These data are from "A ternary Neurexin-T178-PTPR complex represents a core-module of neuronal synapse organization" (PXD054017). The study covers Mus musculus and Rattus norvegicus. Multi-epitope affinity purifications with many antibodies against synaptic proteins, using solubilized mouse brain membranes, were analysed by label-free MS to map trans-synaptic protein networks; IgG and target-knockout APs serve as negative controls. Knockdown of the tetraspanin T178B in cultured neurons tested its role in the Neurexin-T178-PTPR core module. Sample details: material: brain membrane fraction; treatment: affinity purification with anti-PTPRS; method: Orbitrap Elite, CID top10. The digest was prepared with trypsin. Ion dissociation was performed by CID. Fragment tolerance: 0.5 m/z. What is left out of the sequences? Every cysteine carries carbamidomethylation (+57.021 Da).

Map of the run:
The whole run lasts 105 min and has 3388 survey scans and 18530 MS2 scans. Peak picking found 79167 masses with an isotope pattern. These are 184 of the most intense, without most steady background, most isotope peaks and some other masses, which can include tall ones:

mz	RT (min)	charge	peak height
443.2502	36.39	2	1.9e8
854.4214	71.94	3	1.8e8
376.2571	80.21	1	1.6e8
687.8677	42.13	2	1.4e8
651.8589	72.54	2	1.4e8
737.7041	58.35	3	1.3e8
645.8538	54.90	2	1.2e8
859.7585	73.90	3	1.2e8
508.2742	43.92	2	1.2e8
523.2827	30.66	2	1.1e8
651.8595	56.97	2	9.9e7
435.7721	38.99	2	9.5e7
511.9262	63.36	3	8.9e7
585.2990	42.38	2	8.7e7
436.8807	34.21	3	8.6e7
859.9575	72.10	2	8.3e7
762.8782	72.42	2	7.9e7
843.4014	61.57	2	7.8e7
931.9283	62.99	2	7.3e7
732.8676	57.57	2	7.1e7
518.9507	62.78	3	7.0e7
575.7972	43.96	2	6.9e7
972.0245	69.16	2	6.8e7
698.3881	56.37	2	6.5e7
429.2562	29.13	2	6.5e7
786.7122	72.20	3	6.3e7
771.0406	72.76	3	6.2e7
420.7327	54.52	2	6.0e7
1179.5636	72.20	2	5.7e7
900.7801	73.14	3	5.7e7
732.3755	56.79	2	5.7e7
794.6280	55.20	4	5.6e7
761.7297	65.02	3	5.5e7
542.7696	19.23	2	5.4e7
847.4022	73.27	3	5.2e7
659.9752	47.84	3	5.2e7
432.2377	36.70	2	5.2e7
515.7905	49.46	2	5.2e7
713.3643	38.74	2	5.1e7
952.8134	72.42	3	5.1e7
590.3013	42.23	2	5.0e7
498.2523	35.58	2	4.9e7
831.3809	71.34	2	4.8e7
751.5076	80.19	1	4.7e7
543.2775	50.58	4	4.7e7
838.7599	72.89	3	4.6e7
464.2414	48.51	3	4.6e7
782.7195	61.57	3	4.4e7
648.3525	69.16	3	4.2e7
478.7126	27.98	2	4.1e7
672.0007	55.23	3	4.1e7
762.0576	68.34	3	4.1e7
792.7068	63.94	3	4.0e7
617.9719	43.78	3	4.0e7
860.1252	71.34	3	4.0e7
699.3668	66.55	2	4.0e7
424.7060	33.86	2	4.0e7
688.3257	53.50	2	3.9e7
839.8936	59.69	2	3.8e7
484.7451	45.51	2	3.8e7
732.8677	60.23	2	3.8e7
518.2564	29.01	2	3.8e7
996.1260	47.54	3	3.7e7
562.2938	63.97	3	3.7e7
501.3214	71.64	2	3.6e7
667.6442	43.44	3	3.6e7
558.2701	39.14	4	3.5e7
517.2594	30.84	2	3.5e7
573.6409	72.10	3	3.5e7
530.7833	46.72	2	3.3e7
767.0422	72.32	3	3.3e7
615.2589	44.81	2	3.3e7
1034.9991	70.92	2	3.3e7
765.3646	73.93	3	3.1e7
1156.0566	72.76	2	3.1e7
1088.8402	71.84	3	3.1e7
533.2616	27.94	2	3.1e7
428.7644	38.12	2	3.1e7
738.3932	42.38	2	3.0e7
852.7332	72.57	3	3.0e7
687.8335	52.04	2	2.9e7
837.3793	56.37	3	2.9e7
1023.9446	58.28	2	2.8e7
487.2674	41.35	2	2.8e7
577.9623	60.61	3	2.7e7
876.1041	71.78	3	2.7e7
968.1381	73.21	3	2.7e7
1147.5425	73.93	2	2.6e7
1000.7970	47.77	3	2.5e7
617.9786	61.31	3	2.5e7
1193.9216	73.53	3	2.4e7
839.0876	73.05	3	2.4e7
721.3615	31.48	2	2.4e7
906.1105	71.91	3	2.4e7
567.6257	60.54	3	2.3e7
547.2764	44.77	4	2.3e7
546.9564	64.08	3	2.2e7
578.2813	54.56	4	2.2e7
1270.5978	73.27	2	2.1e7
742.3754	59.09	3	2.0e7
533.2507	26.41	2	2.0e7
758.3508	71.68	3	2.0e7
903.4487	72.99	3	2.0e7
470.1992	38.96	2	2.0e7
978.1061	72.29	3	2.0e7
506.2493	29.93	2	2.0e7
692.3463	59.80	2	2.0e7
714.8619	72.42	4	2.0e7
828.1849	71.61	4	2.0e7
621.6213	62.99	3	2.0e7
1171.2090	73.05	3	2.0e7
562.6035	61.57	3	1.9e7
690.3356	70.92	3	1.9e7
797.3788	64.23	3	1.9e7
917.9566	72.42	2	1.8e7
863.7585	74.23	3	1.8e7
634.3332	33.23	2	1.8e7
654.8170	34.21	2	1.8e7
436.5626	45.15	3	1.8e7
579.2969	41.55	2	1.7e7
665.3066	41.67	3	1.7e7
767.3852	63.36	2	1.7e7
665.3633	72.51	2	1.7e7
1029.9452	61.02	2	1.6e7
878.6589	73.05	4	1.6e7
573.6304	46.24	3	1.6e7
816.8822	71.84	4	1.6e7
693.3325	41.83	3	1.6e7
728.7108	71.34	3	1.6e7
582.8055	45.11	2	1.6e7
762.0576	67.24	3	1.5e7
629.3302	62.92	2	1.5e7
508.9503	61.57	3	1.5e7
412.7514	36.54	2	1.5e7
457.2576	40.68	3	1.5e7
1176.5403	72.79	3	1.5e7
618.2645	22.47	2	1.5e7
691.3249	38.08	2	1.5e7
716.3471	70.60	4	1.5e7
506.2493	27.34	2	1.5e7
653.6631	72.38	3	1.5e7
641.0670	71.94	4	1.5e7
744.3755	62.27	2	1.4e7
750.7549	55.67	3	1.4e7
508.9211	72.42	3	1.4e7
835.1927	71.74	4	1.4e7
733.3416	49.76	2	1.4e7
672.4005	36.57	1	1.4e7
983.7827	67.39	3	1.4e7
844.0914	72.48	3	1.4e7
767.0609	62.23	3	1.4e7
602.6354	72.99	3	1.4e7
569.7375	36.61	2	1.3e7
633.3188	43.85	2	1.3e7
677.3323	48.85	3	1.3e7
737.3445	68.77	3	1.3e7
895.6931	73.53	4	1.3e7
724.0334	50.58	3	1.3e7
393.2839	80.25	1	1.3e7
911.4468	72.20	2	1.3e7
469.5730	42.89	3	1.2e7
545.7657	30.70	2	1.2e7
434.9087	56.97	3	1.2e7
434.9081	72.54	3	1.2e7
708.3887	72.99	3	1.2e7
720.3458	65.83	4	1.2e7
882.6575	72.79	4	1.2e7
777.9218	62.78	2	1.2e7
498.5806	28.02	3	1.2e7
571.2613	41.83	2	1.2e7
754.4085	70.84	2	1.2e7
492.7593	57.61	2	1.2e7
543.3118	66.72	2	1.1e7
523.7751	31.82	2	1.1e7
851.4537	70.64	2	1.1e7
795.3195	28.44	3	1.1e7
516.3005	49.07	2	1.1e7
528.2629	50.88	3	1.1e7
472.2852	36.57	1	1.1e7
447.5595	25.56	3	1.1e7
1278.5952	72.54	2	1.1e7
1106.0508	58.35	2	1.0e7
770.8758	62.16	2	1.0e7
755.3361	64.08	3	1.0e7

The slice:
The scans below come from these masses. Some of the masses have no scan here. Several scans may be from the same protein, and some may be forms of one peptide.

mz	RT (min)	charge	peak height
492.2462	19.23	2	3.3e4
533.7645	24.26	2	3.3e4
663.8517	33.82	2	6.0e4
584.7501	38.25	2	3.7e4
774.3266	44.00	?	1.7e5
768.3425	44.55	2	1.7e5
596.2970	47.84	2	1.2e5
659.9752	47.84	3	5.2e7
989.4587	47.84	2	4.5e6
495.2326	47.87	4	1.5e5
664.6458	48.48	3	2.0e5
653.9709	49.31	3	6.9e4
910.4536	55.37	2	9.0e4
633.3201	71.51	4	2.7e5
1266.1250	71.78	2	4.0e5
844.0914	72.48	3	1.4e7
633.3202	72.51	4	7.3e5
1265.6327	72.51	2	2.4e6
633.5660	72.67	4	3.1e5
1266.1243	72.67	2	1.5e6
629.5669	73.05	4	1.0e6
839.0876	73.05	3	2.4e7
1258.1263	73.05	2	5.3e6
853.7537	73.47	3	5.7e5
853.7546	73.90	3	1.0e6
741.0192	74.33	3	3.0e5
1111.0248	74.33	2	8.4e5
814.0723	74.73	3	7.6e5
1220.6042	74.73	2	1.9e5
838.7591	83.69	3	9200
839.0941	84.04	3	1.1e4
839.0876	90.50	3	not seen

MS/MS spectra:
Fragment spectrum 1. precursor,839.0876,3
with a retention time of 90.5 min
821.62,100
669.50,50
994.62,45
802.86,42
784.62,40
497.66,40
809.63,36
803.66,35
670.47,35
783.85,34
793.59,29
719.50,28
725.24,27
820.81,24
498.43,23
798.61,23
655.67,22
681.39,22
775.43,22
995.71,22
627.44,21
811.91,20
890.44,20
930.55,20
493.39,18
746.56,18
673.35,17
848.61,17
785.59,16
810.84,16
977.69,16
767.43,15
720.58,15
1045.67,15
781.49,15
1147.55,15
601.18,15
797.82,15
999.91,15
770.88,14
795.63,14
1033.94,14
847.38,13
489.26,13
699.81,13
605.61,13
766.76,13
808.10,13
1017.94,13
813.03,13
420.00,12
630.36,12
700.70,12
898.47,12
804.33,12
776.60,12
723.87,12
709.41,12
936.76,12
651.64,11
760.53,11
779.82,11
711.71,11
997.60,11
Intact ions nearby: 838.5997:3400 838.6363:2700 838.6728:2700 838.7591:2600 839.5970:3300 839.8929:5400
Putative peptide: MLSATTMIVQ[+0.9840]WEEPVEPNGLIR, low, 55%; alternatively another sequence or form, low, 45%
Annotation:
ion	m/z
y6	669.50
y7	798.61
y9	994.62
y13 2+	784.62
y15 2+	890.44
b9-H2O	930.55
y9 13C	995.71

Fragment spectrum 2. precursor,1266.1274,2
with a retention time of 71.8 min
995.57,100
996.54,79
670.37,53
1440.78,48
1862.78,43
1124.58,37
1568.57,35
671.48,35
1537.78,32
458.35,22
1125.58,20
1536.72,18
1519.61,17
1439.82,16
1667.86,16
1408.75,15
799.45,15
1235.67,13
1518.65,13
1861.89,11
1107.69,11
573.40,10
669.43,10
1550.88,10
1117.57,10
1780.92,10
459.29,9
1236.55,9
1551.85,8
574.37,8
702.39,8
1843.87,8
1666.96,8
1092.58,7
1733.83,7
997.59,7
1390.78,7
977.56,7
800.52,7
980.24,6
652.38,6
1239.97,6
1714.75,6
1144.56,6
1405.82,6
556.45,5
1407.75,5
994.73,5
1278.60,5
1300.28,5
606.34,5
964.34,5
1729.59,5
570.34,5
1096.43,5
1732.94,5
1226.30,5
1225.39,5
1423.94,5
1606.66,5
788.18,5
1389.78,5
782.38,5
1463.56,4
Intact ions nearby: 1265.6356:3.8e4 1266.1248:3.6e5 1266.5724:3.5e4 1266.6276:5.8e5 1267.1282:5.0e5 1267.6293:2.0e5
Putative peptide: MLSATTM[+15.9949]IVQWEEPVEPN[+0.9840]GLIR, medium, 80%; alternatively M[+15.9949]LSATTMIVQWEEPVEPN[+0.9840]GLIR, very low, 15%
Annotation for the leading candidate:
ion	m/z
y4	458.35
y5	573.40
y6	670.37
y7	799.45
y9	995.57
y10	1124.58
y12	1439.82
y14	1666.96
b10	1092.58
b11	1278.60
b12	1407.75
b13	1536.72
b15	1732.94
b16	1861.89
y5-NH3	556.45
y6-H2O	652.38
y7-NH3	782.38
y9-H2O	977.56
y11-H2O	1235.67
b12-H2O	1389.78
b12-NH3	1390.78
b13-H2O	1518.65
b13-NH3	1519.61
b15-H2O	1714.75
b16-H2O	1843.87
y4 13C	459.29
y7 13C	800.52
y9 13C	996.54
y10 13C	1125.58
y11-H2O 13C	1236.55

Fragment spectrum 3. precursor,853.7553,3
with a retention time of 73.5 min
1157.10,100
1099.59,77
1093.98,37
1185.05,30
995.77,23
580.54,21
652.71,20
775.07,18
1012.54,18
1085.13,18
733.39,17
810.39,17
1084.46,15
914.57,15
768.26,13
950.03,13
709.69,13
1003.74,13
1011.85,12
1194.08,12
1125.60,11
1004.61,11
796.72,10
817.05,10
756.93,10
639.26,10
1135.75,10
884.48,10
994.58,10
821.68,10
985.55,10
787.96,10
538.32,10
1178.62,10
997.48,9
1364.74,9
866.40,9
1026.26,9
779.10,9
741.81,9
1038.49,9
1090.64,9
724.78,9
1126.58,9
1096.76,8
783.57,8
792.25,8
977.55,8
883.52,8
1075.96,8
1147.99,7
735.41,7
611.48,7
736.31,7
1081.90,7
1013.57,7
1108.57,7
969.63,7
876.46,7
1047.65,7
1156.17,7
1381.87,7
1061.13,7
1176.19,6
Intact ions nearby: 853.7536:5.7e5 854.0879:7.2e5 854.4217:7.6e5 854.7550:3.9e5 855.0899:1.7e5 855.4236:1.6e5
Putative peptide: HNVDDSLLTTVGS[-18.0106]LLEDETYTVR, very low, 15%; alternatively HNVDD[-18.0106]SLLTTVGSLLEDETYTVR, very low, 5%; alternatively HNVDDS[-18.0106]LLTTVGSLLEDETYTVR, very low, 5%; alternatively another sequence or form, medium, 75%
Annotation for the leading candidate:
ion	m/z
y4	538.32
y5	639.26
y6	768.26
y7	883.52
y8	1012.54
y9	1125.60
y12	1364.74
y19 2+	1047.65
b19 2+	1011.85
y8-H2O	994.58
y9-NH3	1108.57
b8-H2O	876.46
b9-H2O	977.55
y7-NH3 or a8	866.40
y8 13C	1013.57
y9 13C	1126.58

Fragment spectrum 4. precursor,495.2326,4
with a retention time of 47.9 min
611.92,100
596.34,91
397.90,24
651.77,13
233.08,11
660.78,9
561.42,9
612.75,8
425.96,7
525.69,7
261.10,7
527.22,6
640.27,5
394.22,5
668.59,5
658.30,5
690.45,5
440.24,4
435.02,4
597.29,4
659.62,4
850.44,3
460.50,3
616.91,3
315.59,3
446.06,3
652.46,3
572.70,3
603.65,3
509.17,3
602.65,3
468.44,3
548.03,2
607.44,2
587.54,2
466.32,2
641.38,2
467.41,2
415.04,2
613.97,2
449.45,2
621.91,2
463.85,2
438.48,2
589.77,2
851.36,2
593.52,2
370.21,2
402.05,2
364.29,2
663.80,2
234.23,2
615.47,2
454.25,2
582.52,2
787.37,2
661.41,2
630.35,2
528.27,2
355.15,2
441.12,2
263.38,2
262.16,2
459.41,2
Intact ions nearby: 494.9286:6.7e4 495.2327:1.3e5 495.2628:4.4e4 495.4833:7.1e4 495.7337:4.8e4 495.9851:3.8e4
Putative peptide: VYYTMEPEHPVGNWQK, fairly high, 90%
Annotation:
ion	m/z
y10 2+	596.34
y10 3+	397.90
y11 2+	660.78
b4	527.22
b5	658.30
y11-H2O 2+	651.77
b4-H2O	509.17
b5-H2O	640.27
b4 13C	528.27
b5-H2O 13C	641.38

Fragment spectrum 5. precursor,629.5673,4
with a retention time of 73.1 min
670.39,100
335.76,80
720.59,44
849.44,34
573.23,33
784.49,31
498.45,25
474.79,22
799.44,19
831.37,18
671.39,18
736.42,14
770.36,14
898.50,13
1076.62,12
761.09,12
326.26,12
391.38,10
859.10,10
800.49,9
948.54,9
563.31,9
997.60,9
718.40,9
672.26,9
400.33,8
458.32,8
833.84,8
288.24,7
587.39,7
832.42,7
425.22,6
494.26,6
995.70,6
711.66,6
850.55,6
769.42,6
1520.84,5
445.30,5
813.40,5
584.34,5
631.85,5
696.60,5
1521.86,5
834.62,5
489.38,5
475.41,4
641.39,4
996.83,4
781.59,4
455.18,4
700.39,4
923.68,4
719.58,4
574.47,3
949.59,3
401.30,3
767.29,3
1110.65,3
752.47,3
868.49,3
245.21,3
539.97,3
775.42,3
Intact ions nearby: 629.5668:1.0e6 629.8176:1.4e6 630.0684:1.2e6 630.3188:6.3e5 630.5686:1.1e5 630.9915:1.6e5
Putative peptide: MLSATTMIVQWEEPVEPN[+0.9840]GLIR, high, 98%
Annotation:
ion	m/z
y2	288.24
y4	458.32
y5	573.23
y6	670.39
y6 2+	335.76
y7	799.44
y7 2+	400.33
y8	898.50
y9	995.70
y9 2+	498.45
y12 2+	720.59
y13 2+	784.49
y14 2+	833.84
b2	245.21
b7	736.42
b8	849.44
b9	948.54
b9 2+	474.79
b10	1076.62
b11 2+	631.85
b12 2+	696.60
b13	1520.84
b13 2+	761.09
b15 2+	859.10
b16 2+	923.68
y13-H2O 2+	775.42
y17-H2O 2+	997.60
b6-H2O	587.39
b7-H2O	718.40
b8-H2O	831.37
y6 13C	671.39
b7-H2O 13C	719.58
y7 13C	800.49
b8-H2O 13C	832.42
b8 13C	850.55
b9 13C	949.59
y9 13C	996.83
b13 13C	1521.86

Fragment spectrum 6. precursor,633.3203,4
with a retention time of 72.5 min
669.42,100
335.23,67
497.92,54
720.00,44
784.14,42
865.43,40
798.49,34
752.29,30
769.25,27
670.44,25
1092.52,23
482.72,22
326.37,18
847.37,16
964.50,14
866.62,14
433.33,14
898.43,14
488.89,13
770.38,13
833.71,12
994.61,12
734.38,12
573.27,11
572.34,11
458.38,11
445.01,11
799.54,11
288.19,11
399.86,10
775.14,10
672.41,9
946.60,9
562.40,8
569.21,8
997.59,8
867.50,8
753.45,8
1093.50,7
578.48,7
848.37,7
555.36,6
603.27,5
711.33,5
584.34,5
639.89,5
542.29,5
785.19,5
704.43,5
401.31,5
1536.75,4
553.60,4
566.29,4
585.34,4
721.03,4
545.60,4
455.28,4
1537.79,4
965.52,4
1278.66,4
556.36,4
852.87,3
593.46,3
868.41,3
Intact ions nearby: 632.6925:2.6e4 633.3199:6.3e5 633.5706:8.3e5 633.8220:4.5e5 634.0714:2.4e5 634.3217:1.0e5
Against scan 5, the neutral mass is about 15.01 Da heavier. Recurring here: scan 5's y2, y4, y7 2+, y13 2+ and y14 2+. Moved by the same mass, divided by the ion's charge: that scan's b9 2+ to 482.72, b12 2+ to 704.43.
Putative peptide: M[+15.9949]LSATTMIVQWEEPVEPNGLIR, fairly high, 95%
Annotation:
ion	m/z
y2	288.19
y3	401.31
y4	458.38
y5	572.34
y6	669.42
y6 2+	335.23
y7	798.49
y7 2+	399.86
y9	994.61
y9 2+	497.92
y10 2+	562.40
y12 2+	720.00
y13 2+	784.14
y14 2+	833.71
b7	752.29
b8	865.43
b8 2+	433.33
b9	964.50
b9 2+	482.72
b10	1092.52
b11	1278.66
b11 2+	639.89
b12 2+	704.43
b13	1536.75
b13 2+	769.25
y5-NH3	555.36
y13-H2O 2+	775.14
b6-H2O	603.27
b7-H2O	734.38
b8-H2O	847.37
y16-H2O 2+ or b9-H2O	946.60
y6 13C	670.44
b7 13C	753.45
y7 13C	799.54
b8-H2O 13C	848.37
b8 13C	866.62
b9 13C	965.52
b10 13C	1093.50
b13 13C	1537.79

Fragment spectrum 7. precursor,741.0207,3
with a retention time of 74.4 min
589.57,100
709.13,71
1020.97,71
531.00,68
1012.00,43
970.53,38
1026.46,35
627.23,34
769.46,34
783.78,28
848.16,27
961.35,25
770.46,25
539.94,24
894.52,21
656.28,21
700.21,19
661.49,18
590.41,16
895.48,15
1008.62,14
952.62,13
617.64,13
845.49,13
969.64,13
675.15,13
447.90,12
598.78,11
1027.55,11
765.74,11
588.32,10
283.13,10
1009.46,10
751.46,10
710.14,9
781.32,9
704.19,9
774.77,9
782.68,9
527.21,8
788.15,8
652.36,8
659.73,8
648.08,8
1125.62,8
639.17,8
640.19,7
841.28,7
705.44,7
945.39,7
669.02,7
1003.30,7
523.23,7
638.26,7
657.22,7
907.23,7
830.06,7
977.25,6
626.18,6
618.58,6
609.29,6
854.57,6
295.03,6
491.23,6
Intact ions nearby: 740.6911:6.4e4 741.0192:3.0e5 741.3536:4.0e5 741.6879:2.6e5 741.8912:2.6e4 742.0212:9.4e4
Putative peptide: HNVDDSLLTTVGSLLEDETY, high, 99%
Annotation:
ion	m/z
y2	283.13
y4	527.21
y5	656.28
y6	769.46
y8	969.64
y9	1026.46
y10	1125.62
b7	781.32
b8	894.52
b8 2+	447.90
b11 2+	598.78
b12 2+	627.23
b15 2+	783.78
b16 2+	848.16
b19 2+	1020.97
y5-H2O	638.26
y6-H2O	751.46
y9-H2O	1008.62
b10-H2O 2+	539.94
b11-H2O 2+	589.57
b13-H2O 2+	661.49
y5 13C	657.22
b8 13C	895.48
y9-H2O 13C	1009.46
y9 13C	1027.55

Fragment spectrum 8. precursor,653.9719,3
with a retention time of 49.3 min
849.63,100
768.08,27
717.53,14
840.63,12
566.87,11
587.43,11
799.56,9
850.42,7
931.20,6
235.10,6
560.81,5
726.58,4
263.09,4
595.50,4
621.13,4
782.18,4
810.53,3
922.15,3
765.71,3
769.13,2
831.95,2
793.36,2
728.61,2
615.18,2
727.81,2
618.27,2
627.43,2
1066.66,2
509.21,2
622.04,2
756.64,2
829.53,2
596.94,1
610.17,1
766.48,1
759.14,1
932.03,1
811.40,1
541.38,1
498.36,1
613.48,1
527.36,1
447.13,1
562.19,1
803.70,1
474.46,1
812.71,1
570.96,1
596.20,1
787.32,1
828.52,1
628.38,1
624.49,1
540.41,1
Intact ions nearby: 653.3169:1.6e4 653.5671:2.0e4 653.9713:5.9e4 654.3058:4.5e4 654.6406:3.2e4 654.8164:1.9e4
Putative peptide: VYYTMEPE[-18.0106]HPVGNWQK, very low, 25%; alternatively VYYTME[-18.0106]PEHPVGNWQK, very low, 5%; alternatively another sequence or form, medium, 70%
Annotation for the leading candidate:
ion	m/z
y10 2+	587.43
y12 2+	717.53
y13 2+	768.08
y14 2+	849.63
y15 2+	931.20
y15 3+	621.13
b2	263.09
y7-H2O	810.53
y14-H2O 2+	840.63
y15-H2O 2+	922.15
a2	235.10
b9 2+ or y14 3+	566.87
y7-H2O 13C	811.40

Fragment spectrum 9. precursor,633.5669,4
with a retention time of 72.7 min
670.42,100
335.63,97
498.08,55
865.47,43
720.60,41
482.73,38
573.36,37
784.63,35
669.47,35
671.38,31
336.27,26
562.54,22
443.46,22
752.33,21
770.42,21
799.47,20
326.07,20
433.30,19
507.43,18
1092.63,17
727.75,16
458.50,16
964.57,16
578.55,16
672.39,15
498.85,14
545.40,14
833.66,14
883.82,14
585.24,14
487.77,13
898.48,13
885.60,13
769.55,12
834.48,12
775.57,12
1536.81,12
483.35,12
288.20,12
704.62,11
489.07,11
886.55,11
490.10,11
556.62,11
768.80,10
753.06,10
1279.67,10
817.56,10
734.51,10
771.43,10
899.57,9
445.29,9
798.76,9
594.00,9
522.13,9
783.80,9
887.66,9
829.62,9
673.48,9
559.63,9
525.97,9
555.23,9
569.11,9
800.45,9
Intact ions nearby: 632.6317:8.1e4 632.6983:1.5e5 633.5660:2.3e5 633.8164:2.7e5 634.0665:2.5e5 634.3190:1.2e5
Compared with scan 6, this peptide measures about 0.99 Da heavier. The peaks in common include scan 6's b9 2+, b12 2+, b13, b13 2+, y2, y4, y6 2+ and y13 2+.
Putative peptide: M[+15.9949]LSATTMIVQWEEPVEPN[+0.9840]GLIR, medium, 70%; alternatively MLSATTM[+15.9949]IVQWEEPVEPN[+0.9840]GLIR, very low, 25%
Annotation for the leading candidate:
ion	m/z
y2	288.20
y4	458.50
y5	573.36
y6	670.42
y6 2+	335.63
y7	799.47
y8	898.48
y12 2+	720.60
y13 2+	784.63
b7	752.33
b8	865.47
b9	964.57
b9 2+	482.73
b12 2+	704.62
b13	1536.81
b13 2+	768.80
b14 2+	817.56
y13-H2O 2+	775.57
b10 or y19 2+	1092.63
y6 13C	671.38
y7 13C	800.45
y8 13C	899.57

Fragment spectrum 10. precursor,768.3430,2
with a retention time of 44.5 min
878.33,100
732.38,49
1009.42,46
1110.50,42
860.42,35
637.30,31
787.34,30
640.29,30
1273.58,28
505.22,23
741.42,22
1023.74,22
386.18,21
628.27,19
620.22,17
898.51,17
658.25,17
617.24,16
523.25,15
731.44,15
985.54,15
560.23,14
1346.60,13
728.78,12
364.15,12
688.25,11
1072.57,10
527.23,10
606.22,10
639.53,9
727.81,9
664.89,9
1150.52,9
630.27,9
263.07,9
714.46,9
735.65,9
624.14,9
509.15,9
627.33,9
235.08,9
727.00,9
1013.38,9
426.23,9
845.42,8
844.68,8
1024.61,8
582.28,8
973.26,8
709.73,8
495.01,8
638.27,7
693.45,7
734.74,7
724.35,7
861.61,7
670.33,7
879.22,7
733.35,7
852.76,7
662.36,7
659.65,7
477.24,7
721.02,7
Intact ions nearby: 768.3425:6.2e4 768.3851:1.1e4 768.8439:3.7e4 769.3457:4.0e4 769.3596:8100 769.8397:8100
Putative peptide: VYYTMEPEHPVGN, high, 99%
Annotation:
ion	m/z
y4	386.18
y5	523.25
y8	878.33
y9	1009.42
y10	1110.50
y11	1273.58
y11 2+	637.30
b2	263.07
b3	426.23
b4	527.23
b5	658.25
b6	787.34
b8	1013.38
b9	1150.52
b11	1346.60
y8-H2O	860.42
y12-H2O 2+	709.73
b4-H2O	509.15
b5-H2O	640.29
a2	235.08
a5	630.27
y5-H2O or y9 2+	505.22
y8-H2O 13C	861.61
y8 13C	879.22

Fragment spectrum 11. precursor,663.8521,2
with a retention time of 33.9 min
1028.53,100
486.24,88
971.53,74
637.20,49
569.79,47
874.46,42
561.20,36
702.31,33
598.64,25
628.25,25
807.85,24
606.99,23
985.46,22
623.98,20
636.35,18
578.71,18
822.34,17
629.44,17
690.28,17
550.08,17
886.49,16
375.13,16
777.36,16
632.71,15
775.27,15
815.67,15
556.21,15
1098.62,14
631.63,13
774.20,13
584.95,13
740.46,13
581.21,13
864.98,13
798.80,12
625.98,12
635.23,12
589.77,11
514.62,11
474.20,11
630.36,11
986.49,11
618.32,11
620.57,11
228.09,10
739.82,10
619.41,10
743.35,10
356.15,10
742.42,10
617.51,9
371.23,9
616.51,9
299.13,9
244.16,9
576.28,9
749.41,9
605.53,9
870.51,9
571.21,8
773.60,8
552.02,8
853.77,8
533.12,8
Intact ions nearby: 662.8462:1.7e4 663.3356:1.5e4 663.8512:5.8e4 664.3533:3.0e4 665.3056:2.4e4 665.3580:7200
Putative peptide: IGQGPPSESVVTR, high, 99%
Annotation:
ion	m/z
y3	375.13
y4	474.20
y5	561.20
y6	690.28
y7	777.36
y8	874.46
y9	971.53
y9 2+	486.24
y10	1028.53
y11 2+	578.71
b3	299.13
b4	356.15
b7	637.20
y11-H2O 2+	569.79

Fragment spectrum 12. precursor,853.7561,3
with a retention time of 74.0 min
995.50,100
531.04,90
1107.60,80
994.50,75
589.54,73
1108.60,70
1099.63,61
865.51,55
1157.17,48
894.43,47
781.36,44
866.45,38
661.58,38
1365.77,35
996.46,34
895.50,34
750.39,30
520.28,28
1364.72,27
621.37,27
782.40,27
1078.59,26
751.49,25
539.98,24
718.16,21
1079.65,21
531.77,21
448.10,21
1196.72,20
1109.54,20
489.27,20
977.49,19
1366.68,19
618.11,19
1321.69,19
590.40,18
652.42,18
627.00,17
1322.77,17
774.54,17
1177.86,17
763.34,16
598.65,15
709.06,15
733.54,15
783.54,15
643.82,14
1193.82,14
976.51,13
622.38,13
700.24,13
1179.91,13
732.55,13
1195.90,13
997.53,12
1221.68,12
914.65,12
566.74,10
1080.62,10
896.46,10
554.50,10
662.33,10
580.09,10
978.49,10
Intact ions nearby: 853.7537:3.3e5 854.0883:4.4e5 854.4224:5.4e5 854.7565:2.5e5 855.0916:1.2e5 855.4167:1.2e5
Compared with scan 7, the neutral mass is about 338.21 Da heavier. Recurring here: that scan's b7, b8, b11 2+ and b12 2+. Moved by the same mass: that scan's y2 to 621.37 (y5 here), y4 to 865.51 (y7 here), y5 to 994.50 (y8 here), y6 to 1107.60 (y9 here), y9 to 1364.72 (y12 here).
Putative peptide: HNVDDSLLTTVGSLLEDETYT[-18.0106]VR, low, 60%; alternatively HNVDDSLLTTVGSLLEDET[-18.0106]YTVR, very low, 15%; alternatively HNVDDSLLTTVGSLLED[-18.0106]ETYTVR, very low, 10%; alternatively another sequence or form, very low, 15%
Annotation for the leading candidate:
ion	m/z
y4	520.28
y5	621.37
y6	750.39
y7	865.51
y8	994.50
y9	1107.60
y9 2+	554.50
y12	1364.72
y13 2+	732.55
b7	781.36
b8	894.43
b9	995.50
b11 2+	598.65
b12 2+	627.00
b7-H2O	763.34
b10-H2O	1078.59
b11-H2O 2+	589.54
b13-H2O	1321.69
b13-H2O 2+	661.58
b9-H2O or y8-NH3	977.49
y5 13C	622.38
b7 13C	782.40
y7 13C	866.45
b8 13C	895.50
b9 13C	996.46
b10-H2O 13C	1079.65
y9 13C	1108.60
b13-H2O 13C	1322.77

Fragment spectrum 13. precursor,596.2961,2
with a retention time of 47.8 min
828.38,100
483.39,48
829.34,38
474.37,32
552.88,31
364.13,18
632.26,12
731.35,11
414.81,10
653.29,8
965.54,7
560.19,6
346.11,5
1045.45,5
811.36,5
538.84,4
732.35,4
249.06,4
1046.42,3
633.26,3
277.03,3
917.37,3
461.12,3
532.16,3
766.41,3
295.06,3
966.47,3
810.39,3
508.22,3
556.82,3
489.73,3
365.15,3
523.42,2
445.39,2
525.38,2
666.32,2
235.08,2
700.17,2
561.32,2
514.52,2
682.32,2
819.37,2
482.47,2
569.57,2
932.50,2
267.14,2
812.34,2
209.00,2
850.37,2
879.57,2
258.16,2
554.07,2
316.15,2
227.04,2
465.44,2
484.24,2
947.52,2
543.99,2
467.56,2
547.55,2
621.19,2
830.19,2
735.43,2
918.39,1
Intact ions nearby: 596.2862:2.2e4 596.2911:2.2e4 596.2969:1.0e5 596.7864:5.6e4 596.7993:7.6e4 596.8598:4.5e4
Putative peptide: PEHPVGNWQK, high, 99%
Annotation:
ion	m/z
y5	632.26
y6	731.35
y7	828.38
y7 2+	414.81
y8	965.54
y8 2+	483.39
b3	364.13
b5	560.19
b8	917.37
b9	1045.45
y7-H2O	810.39
y7-NH3	811.36
b3-H2O	346.11
b3 13C	365.15
b5 13C	561.32
y5 13C	633.26
y6 13C	732.35
y7-NH3 13C	812.34
y7 13C	829.34
b8 13C	918.39
y8 13C	966.47
b9 13C	1046.42

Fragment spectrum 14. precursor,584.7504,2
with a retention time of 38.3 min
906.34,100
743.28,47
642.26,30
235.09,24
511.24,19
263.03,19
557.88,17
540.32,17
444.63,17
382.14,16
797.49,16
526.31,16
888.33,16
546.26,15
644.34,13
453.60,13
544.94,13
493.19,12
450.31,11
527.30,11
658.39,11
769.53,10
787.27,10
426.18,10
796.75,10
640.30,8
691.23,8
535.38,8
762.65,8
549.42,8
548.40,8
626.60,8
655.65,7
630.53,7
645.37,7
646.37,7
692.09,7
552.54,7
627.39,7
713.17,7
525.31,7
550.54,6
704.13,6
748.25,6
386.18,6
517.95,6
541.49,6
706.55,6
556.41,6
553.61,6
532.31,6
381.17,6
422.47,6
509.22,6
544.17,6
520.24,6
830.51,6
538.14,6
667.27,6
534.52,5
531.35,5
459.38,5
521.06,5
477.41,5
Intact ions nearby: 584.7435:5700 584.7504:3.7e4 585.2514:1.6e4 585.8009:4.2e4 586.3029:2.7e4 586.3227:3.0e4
Against scan 10, the neutral mass is about 367.19 Da lighter. Shared peaks include scan 10's b2, b3, b5 and b6. Moved by the same mass, divided by the ion's charge: that scan's y8 to 511.24 (y4 here), y9 to 642.26 (y5 here), y10 to 743.28 (y6 here), y11 to 906.34 (y7 here), y11 2+ to 453.60 (y7 2+ here).
Putative peptide: VYYTMEPEH, high, 99%
Annotation:
ion	m/z
y3	382.14
y4	511.24
y5	642.26
y6	743.28
y7	906.34
y7 2+	453.60
y8 2+	535.38
b2	263.03
b3	426.18
b5	658.39
b6	787.27
y4-H2O	493.19
y7-H2O	888.33
b4-H2O	509.22
b5-H2O	640.30
a2	235.09

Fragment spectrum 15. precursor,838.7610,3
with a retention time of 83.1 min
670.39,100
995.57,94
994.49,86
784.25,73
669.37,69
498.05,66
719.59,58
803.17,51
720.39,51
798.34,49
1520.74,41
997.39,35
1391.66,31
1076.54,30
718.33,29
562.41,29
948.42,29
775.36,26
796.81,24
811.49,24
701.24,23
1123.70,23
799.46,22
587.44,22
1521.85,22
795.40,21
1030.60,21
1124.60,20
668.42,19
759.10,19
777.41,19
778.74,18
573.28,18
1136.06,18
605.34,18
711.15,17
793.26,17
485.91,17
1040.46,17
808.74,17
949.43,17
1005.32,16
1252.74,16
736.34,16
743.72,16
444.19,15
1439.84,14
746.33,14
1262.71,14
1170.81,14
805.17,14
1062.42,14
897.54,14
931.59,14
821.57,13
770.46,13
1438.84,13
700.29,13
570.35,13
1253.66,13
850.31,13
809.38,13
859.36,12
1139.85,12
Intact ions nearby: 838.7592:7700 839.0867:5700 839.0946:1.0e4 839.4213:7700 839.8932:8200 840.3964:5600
Against scan 5, the neutral mass is about 0.98 Da lighter. Shared peaks include that scan's b7, b9, b10, b13, b15 2+, y9 2+ and y13 2+.
Putative peptide: MLSATTMIVQWEEPVEPNGLIR, high, 99%
Annotation:
ion	m/z
y6	669.37
y7	798.34
y8	897.54
y9	994.49
y9 2+	498.05
y10	1123.70
y10 2+	562.41
y11	1252.74
y12	1438.84
y12 2+	719.59
y13 2+	784.25
y20 2+	1136.06
b6	605.34
b7	736.34
b9	948.42
b10	1076.54
b11	1262.71
b12	1391.66
b13	1520.74
b14 2+	809.38
b15 2+	859.36
b21 2+	1170.81
b7-H2O	718.33
y7 13C	799.46
b9 13C	949.43
y10 13C	1124.60
y11 13C	1253.66
y12 13C	1439.84
b13 13C	1521.85

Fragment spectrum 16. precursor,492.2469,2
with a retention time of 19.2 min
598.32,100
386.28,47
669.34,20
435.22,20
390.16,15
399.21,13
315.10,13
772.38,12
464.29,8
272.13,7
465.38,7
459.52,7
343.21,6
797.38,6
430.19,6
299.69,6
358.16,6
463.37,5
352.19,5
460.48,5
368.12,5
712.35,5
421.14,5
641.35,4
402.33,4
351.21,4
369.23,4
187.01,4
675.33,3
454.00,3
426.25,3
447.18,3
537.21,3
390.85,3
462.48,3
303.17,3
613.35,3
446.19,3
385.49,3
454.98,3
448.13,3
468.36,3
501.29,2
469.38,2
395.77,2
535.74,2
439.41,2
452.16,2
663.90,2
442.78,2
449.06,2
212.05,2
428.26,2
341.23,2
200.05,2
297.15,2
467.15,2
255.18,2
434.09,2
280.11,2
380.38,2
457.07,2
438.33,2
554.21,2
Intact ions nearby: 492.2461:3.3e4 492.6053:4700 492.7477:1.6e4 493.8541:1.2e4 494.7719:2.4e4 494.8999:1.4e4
Putative peptide: GEQAPASAPR, high, 99%
Annotation:
ion	m/z
y2	272.13
y3	343.21
y4	430.19
y5	501.29
y6	598.32
y7	669.34
y8	797.38
y8 2+	399.21
b2	187.01
b3	315.10
b4	386.28
b6	554.21
b7	641.35
b8	712.35
y8-H2O 2+	390.16
b3-H2O	297.15
b4-H2O	368.12
b6-NH3	537.21
a4	358.16

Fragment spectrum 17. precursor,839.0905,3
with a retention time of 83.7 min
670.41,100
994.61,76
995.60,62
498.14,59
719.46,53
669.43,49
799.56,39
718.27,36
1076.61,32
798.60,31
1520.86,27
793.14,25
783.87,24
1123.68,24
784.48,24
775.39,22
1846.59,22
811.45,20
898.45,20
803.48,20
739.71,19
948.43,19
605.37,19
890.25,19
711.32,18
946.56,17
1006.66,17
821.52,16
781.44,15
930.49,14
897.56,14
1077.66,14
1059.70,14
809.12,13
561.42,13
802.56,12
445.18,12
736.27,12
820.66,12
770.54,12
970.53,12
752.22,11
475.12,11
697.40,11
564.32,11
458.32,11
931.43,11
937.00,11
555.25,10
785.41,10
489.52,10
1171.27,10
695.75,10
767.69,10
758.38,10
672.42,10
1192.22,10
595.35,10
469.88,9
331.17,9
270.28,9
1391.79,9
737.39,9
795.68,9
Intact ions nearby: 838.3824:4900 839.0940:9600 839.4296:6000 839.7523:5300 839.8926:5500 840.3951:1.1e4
The same neutral mass as scan 5, in a different charge state, but 11 min later. Recurring here: that scan's b10, b13, y4, y6, y7, y8, y9 2+ and y13 2+.
Putative peptide: MLSATTMIVQWEEPVEPN[+0.9840]GLIR, medium, 70%; alternatively MLSATTMIVQWEEPVEPNGLIR at M+1, very low, 25%
Annotation for the leading candidate:
ion	m/z
y4	458.32
y6	670.41
y7	799.56
y8	898.45
y9 2+	498.14
y13 2+	784.48
y17 2+	1006.66
b6	605.37
b7	736.27
b9	948.43
b10	1076.61
b12	1391.79
b13	1520.86
b21 2+	1171.27
y2-H2O	270.28
y7-H2O	781.44
b7-H2O	718.27
b9-H2O	930.49
a8	821.52
b9-H2O 13C	931.43
b10 13C	1077.66

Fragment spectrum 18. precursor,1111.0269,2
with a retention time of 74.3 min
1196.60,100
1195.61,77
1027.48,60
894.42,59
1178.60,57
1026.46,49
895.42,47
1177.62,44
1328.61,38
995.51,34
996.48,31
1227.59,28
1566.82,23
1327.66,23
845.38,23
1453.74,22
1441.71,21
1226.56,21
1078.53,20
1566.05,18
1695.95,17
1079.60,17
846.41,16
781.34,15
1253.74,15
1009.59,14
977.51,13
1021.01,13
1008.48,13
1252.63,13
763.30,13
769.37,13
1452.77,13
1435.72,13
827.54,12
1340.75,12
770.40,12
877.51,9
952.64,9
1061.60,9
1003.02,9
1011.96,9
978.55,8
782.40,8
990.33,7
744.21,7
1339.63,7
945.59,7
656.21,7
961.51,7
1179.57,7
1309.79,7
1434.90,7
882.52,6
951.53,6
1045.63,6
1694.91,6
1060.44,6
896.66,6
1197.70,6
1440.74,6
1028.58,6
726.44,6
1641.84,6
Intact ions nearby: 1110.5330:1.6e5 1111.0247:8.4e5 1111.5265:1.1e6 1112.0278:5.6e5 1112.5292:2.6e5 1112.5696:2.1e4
Same neutral mass as scan 7, at another charge and at about the same time. Recurring here: scan 7's b7, b8, y5, y6 and y9.
Putative peptide: HNVDDSLLTTVGSLLEDETY, fairly high, 90%
Annotation:
ion	m/z
y5	656.21
y6	769.37
y7	882.52
y9	1026.46
y11	1226.56
y12	1327.66
y13	1440.74
b7	781.34
b8	894.42
b9	995.51
b11	1195.61
b12	1252.63
b13	1339.63
b14	1452.77
b16	1694.91
y8-H2O	951.53
y9-H2O	1008.48
b7-H2O	763.30
b8-NH3	877.51
b9-H2O	977.51
b10-H2O	1078.53
b11-H2O	1177.62
b11-NH3	1178.60
b14-NH3	1435.72
b7 13C	782.40
b10-H2O 13C	1079.60
b11-NH3 13C	1179.57

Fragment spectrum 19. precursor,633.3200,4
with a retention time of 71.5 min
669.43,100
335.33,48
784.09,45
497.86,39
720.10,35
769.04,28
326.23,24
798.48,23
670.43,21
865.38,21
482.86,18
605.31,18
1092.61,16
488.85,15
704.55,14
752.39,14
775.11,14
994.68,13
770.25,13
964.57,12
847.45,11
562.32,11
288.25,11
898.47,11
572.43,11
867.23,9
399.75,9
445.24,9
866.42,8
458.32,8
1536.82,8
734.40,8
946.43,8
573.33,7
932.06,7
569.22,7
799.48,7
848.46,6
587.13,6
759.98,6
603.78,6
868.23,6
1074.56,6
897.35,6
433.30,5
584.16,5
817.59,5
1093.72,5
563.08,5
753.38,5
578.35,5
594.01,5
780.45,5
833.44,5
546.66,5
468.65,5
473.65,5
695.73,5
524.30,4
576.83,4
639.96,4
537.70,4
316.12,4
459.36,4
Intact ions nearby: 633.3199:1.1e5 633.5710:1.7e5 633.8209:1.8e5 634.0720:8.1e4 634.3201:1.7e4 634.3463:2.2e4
Same precursor as scan 6. A modification may sit on another residue here, which would move the fragments between the two sites. Shared peaks include that scan's y7, y7 2+, y9, y9 2+, y10 2+, y12 2+, y13 2+ and y14 2+.
Putative peptide: MLSATTM[+15.9949]IVQWEEPVEPNGLIR, medium, 65%; alternatively M[+15.9949]LSATTMIVQWEEPVEPNGLIR, very low, 30%
Annotation for the leading candidate:
ion	m/z
y2	288.25
y4	458.32
y5	572.43
y6	669.43
y6 2+	335.33
y7	798.48
y7 2+	399.75
y9	994.68
y9 2+	497.86
y10 2+	562.32
y12 2+	720.10
y13 2+	784.09
y14 2+	833.44
b6	605.31
b7	752.39
b8	865.38
b9	964.57
b9 2+	482.86
b10	1092.61
b11 2+	639.96
b12 2+	704.55
b13	1536.82
b13 2+	769.04
b14 2+	817.59
b15 2+	867.23
y7-H2O	780.45
y13-H2O 2+	775.11
b7-H2O	734.40
b8-H2O	847.45
b9-H2O	946.43
b10-H2O	1074.56
b13-H2O 2+	759.98
y6 13C	670.43
b7 13C	753.38
y7 13C	799.48
b8-H2O 13C	848.46
b8 13C	866.42
b10 13C	1093.72

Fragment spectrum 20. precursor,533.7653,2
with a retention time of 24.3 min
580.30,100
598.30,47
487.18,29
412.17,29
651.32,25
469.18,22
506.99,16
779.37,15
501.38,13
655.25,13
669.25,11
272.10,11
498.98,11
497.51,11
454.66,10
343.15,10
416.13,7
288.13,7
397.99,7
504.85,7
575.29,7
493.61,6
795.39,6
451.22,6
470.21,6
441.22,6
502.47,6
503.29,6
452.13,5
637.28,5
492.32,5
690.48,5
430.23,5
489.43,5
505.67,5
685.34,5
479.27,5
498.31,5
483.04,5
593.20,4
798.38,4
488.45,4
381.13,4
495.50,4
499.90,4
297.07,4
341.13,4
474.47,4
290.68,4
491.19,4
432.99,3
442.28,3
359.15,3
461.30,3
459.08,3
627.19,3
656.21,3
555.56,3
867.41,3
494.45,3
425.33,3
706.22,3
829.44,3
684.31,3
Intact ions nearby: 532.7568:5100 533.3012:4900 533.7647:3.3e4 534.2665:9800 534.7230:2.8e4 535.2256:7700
Relative to scan 16, this peptide measures about 83.04 Da heavier. The peaks in common include scan 16's y2 and y3. Moved by the same mass: that scan's b8 to 795.39 (b9 here).
Putative peptide: TGEQAPAS[-18.0106]APR, medium, 80%; alternatively another sequence or form, very low, 20%
Annotation:
ion	m/z
y2	272.10
y3	343.15
y4	412.17
y6	580.30
y7	651.32
y8	779.37
y9 2+	454.66
b3	288.13
b4	416.13
b5	487.18
b7	655.25
b9	795.39
b5-H2O	469.18
b7-H2O	637.28
b8-H2O	706.22
b7 13C	656.21

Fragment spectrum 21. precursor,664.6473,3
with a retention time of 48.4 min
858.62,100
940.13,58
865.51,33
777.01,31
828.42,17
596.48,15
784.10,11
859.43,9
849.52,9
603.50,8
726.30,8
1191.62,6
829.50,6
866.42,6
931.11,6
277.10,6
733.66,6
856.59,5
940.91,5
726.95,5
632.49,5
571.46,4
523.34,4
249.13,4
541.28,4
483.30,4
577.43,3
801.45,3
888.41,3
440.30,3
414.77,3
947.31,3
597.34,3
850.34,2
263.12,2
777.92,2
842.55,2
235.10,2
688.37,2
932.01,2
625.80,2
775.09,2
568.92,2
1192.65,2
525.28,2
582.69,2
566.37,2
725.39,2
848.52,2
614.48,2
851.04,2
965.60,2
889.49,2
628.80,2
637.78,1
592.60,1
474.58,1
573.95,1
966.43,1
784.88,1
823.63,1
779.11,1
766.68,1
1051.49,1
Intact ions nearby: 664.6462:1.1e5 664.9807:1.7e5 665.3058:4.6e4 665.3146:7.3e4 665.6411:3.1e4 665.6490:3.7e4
Putative peptide: no confident match

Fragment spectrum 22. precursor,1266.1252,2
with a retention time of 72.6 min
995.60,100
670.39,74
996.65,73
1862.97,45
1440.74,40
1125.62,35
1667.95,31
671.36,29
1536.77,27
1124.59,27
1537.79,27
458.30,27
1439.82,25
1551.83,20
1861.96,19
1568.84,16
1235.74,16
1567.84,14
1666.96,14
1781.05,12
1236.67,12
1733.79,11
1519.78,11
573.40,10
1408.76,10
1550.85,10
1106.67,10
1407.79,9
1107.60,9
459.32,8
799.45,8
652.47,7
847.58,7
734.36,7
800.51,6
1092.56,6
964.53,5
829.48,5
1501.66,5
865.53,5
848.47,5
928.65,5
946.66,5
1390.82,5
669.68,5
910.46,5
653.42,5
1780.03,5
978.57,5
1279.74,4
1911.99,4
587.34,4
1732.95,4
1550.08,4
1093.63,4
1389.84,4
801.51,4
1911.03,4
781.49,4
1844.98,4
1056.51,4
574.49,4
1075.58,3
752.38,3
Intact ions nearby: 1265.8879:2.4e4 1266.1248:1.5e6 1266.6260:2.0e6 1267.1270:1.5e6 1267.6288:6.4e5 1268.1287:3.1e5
Relative to scan 6, this peptide measures about 0.98 Da heavier. Recurring here: scan 6's b7, b8, b9, b10, b13 and y4.
Putative peptide: M[+15.9949]LSATTMIVQWEEPVEPN[+0.9840]GLIR, medium, 65%; alternatively MLSATTM[+15.9949]IVQWEEPVEPN[+0.9840]GLIR, very low, 30%
Annotation for the leading candidate:
ion	m/z
y4	458.30
y5	573.40
y6	670.39
y7	799.45
y9	995.60
y10	1124.59
y12	1439.82
y13	1567.84
y14	1666.96
y15	1780.03
y16	1911.03
b7	752.38
b8	865.53
b9	964.53
b10	1092.56
b12	1407.79
b13	1536.77
b15	1732.95
b16	1861.96
y6-H2O	652.47
y7-H2O	781.49
y9-NH3	978.57
y10-H2O	1106.67
y11-H2O	1235.74
y13-NH3	1550.85
b7-H2O	734.36
b8-H2O	847.58
b9-H2O	946.66
b10-NH3	1075.58
b12-H2O	1389.84
b12-NH3	1390.82
b13-NH3	1519.78
b16-NH3	1844.98
y4 13C	459.32
y5 13C	574.49
y6 13C	671.36
y9 13C	996.65
b10 13C	1093.63
b12 13C	1408.76
b13 13C	1537.79
y13 13C	1568.84
y16 13C	1911.99

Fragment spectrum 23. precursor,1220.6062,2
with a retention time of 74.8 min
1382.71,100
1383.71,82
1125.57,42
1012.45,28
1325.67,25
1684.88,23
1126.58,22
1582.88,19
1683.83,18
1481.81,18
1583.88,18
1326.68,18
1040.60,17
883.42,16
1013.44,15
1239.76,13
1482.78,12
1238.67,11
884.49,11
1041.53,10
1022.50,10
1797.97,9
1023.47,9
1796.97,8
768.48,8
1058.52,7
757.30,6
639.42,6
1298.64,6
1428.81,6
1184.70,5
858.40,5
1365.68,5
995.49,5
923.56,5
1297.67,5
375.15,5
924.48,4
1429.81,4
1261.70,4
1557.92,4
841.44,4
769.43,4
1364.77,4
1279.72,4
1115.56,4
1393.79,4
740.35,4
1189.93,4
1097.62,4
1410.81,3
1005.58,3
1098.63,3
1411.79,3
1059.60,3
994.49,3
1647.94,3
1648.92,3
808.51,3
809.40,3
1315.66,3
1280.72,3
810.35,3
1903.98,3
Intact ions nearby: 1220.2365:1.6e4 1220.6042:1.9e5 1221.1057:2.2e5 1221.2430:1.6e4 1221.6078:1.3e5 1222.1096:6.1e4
Putative peptide: NVDDSLLTTVGSLLEDETYTVR, high, 99%
Annotation:
ion	m/z
y3	375.15
y5	639.42
y6	768.48
y7	883.42
y8	1012.45
y9	1125.57
y10	1238.67
y11	1325.67
y12	1382.71
y13	1481.81
y14	1582.88
y15	1683.83
y16	1796.97
b7	757.30
b8	858.40
b10	1058.52
b11	1115.56
b13	1315.66
b14	1428.81
b15	1557.92
y8-H2O	994.49
y8-NH3	995.49
y12-H2O	1364.77
y12-NH3	1365.68
b7-NH3	740.35
b8-NH3	841.44
b10-H2O	1040.60
b11-H2O	1097.62
b12-H2O	1184.70
b13-H2O	1297.67
b13-NH3	1298.64
b14-H2O	1410.81
y6 13C	769.43
y7 13C	884.49
y8 13C	1013.44
b10 13C	1059.60
y9 13C	1126.58
y11 13C	1326.68
y12 13C	1383.71
b14 13C	1429.81
y13 13C	1482.78
y14 13C	1583.88
y15 13C	1684.88
y16 13C	1797.97

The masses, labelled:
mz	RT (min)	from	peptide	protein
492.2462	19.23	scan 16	GEQAPASAPR	Ptprs
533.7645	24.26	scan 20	TGEQAPAS[-18.0106]APR (uncertain)	Ptprs, if the peptide is right
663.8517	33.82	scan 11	IGQGPPSESVVTR	Ptprs
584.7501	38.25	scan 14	VYYTMEPEH	Ptprs
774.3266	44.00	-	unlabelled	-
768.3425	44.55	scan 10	VYYTMEPEHPVGN	Ptprs
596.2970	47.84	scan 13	PEHPVGNWQK	Ptprs
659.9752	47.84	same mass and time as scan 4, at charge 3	VYYTMEPEHPVGNWQK	Ptprs
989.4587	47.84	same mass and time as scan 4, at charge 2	VYYTMEPEHPVGNWQK	Ptprs
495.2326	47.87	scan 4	VYYTMEPEHPVGNWQK	Ptprs
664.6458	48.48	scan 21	unlabelled	-
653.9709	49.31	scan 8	VYYTMEPE[-18.0106]HPVGNWQK (only a guess)	Ptprs, if the peptide is right
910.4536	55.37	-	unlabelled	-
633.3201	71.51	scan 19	MLSATTM[+15.9949]IVQWEEPVEPNGLIR (site uncertain)	Ptprs
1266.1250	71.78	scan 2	MLSATTM[+15.9949]IVQWEEPVEPN[+0.9840]GLIR (site uncertain)	Ptprs
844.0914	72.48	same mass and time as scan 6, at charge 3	M[+15.9949]LSATTMIVQWEEPVEPNGLIR	Ptprs
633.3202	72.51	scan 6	M[+15.9949]LSATTMIVQWEEPVEPNGLIR	Ptprs
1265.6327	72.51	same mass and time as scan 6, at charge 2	M[+15.9949]LSATTMIVQWEEPVEPNGLIR	Ptprs
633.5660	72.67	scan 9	M[+15.9949]LSATTMIVQWEEPVEPN[+0.9840]GLIR (site uncertain)	Ptprs
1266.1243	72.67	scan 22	M[+15.9949]LSATTMIVQWEEPVEPN[+0.9840]GLIR (site uncertain)	Ptprs
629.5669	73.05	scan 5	MLSATTMIVQWEEPVEPN[+0.9840]GLIR	Ptprs
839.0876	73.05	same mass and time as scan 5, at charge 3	MLSATTMIVQWEEPVEPN[+0.9840]GLIR	Ptprs
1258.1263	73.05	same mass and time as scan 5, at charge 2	MLSATTMIVQWEEPVEPN[+0.9840]GLIR	Ptprs
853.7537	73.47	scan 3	HNVDDSLLTTVGS[-18.0106]LLEDETYTVR (only a guess)	Ptprs, if the peptide is right
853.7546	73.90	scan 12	HNVDDSLLTTVGSLLEDETYT[-18.0106]VR (uncertain)	Ptprs, if the peptide is right
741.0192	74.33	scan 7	HNVDDSLLTTVGSLLEDETY	Ptprs
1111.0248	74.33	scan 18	HNVDDSLLTTVGSLLEDETY	Ptprs
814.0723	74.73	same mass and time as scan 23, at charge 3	NVDDSLLTTVGSLLEDETYTVR	Ptprs
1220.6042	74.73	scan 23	NVDDSLLTTVGSLLEDETYTVR	Ptprs
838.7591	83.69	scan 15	MLSATTMIVQWEEPVEPNGLIR	Ptprs
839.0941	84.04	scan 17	MLSATTMIVQWEEPVEPN[+0.9840]GLIR (modification uncertain)	Ptprs
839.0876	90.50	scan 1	MLSATTMIVQ[+0.9840]WEEPVEPNGLIR (uncertain)	Ptprs, if the peptide is right

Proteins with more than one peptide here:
- Scans 2, 4, 5, 6, 7, 9, 10, 11, 13, 14, 15, 16, 17, 18, 19, 22 and 23: 9 peptides of Receptor-type tyrosine-protein phosphatase S (Ptprs, B0V2N1, Mus musculus). These scans cover residues 395-407, 409-418, 424-445 and 449-487 of its 1907 residues. Scans 1, 3, 8, 12 and 20 may belong here too.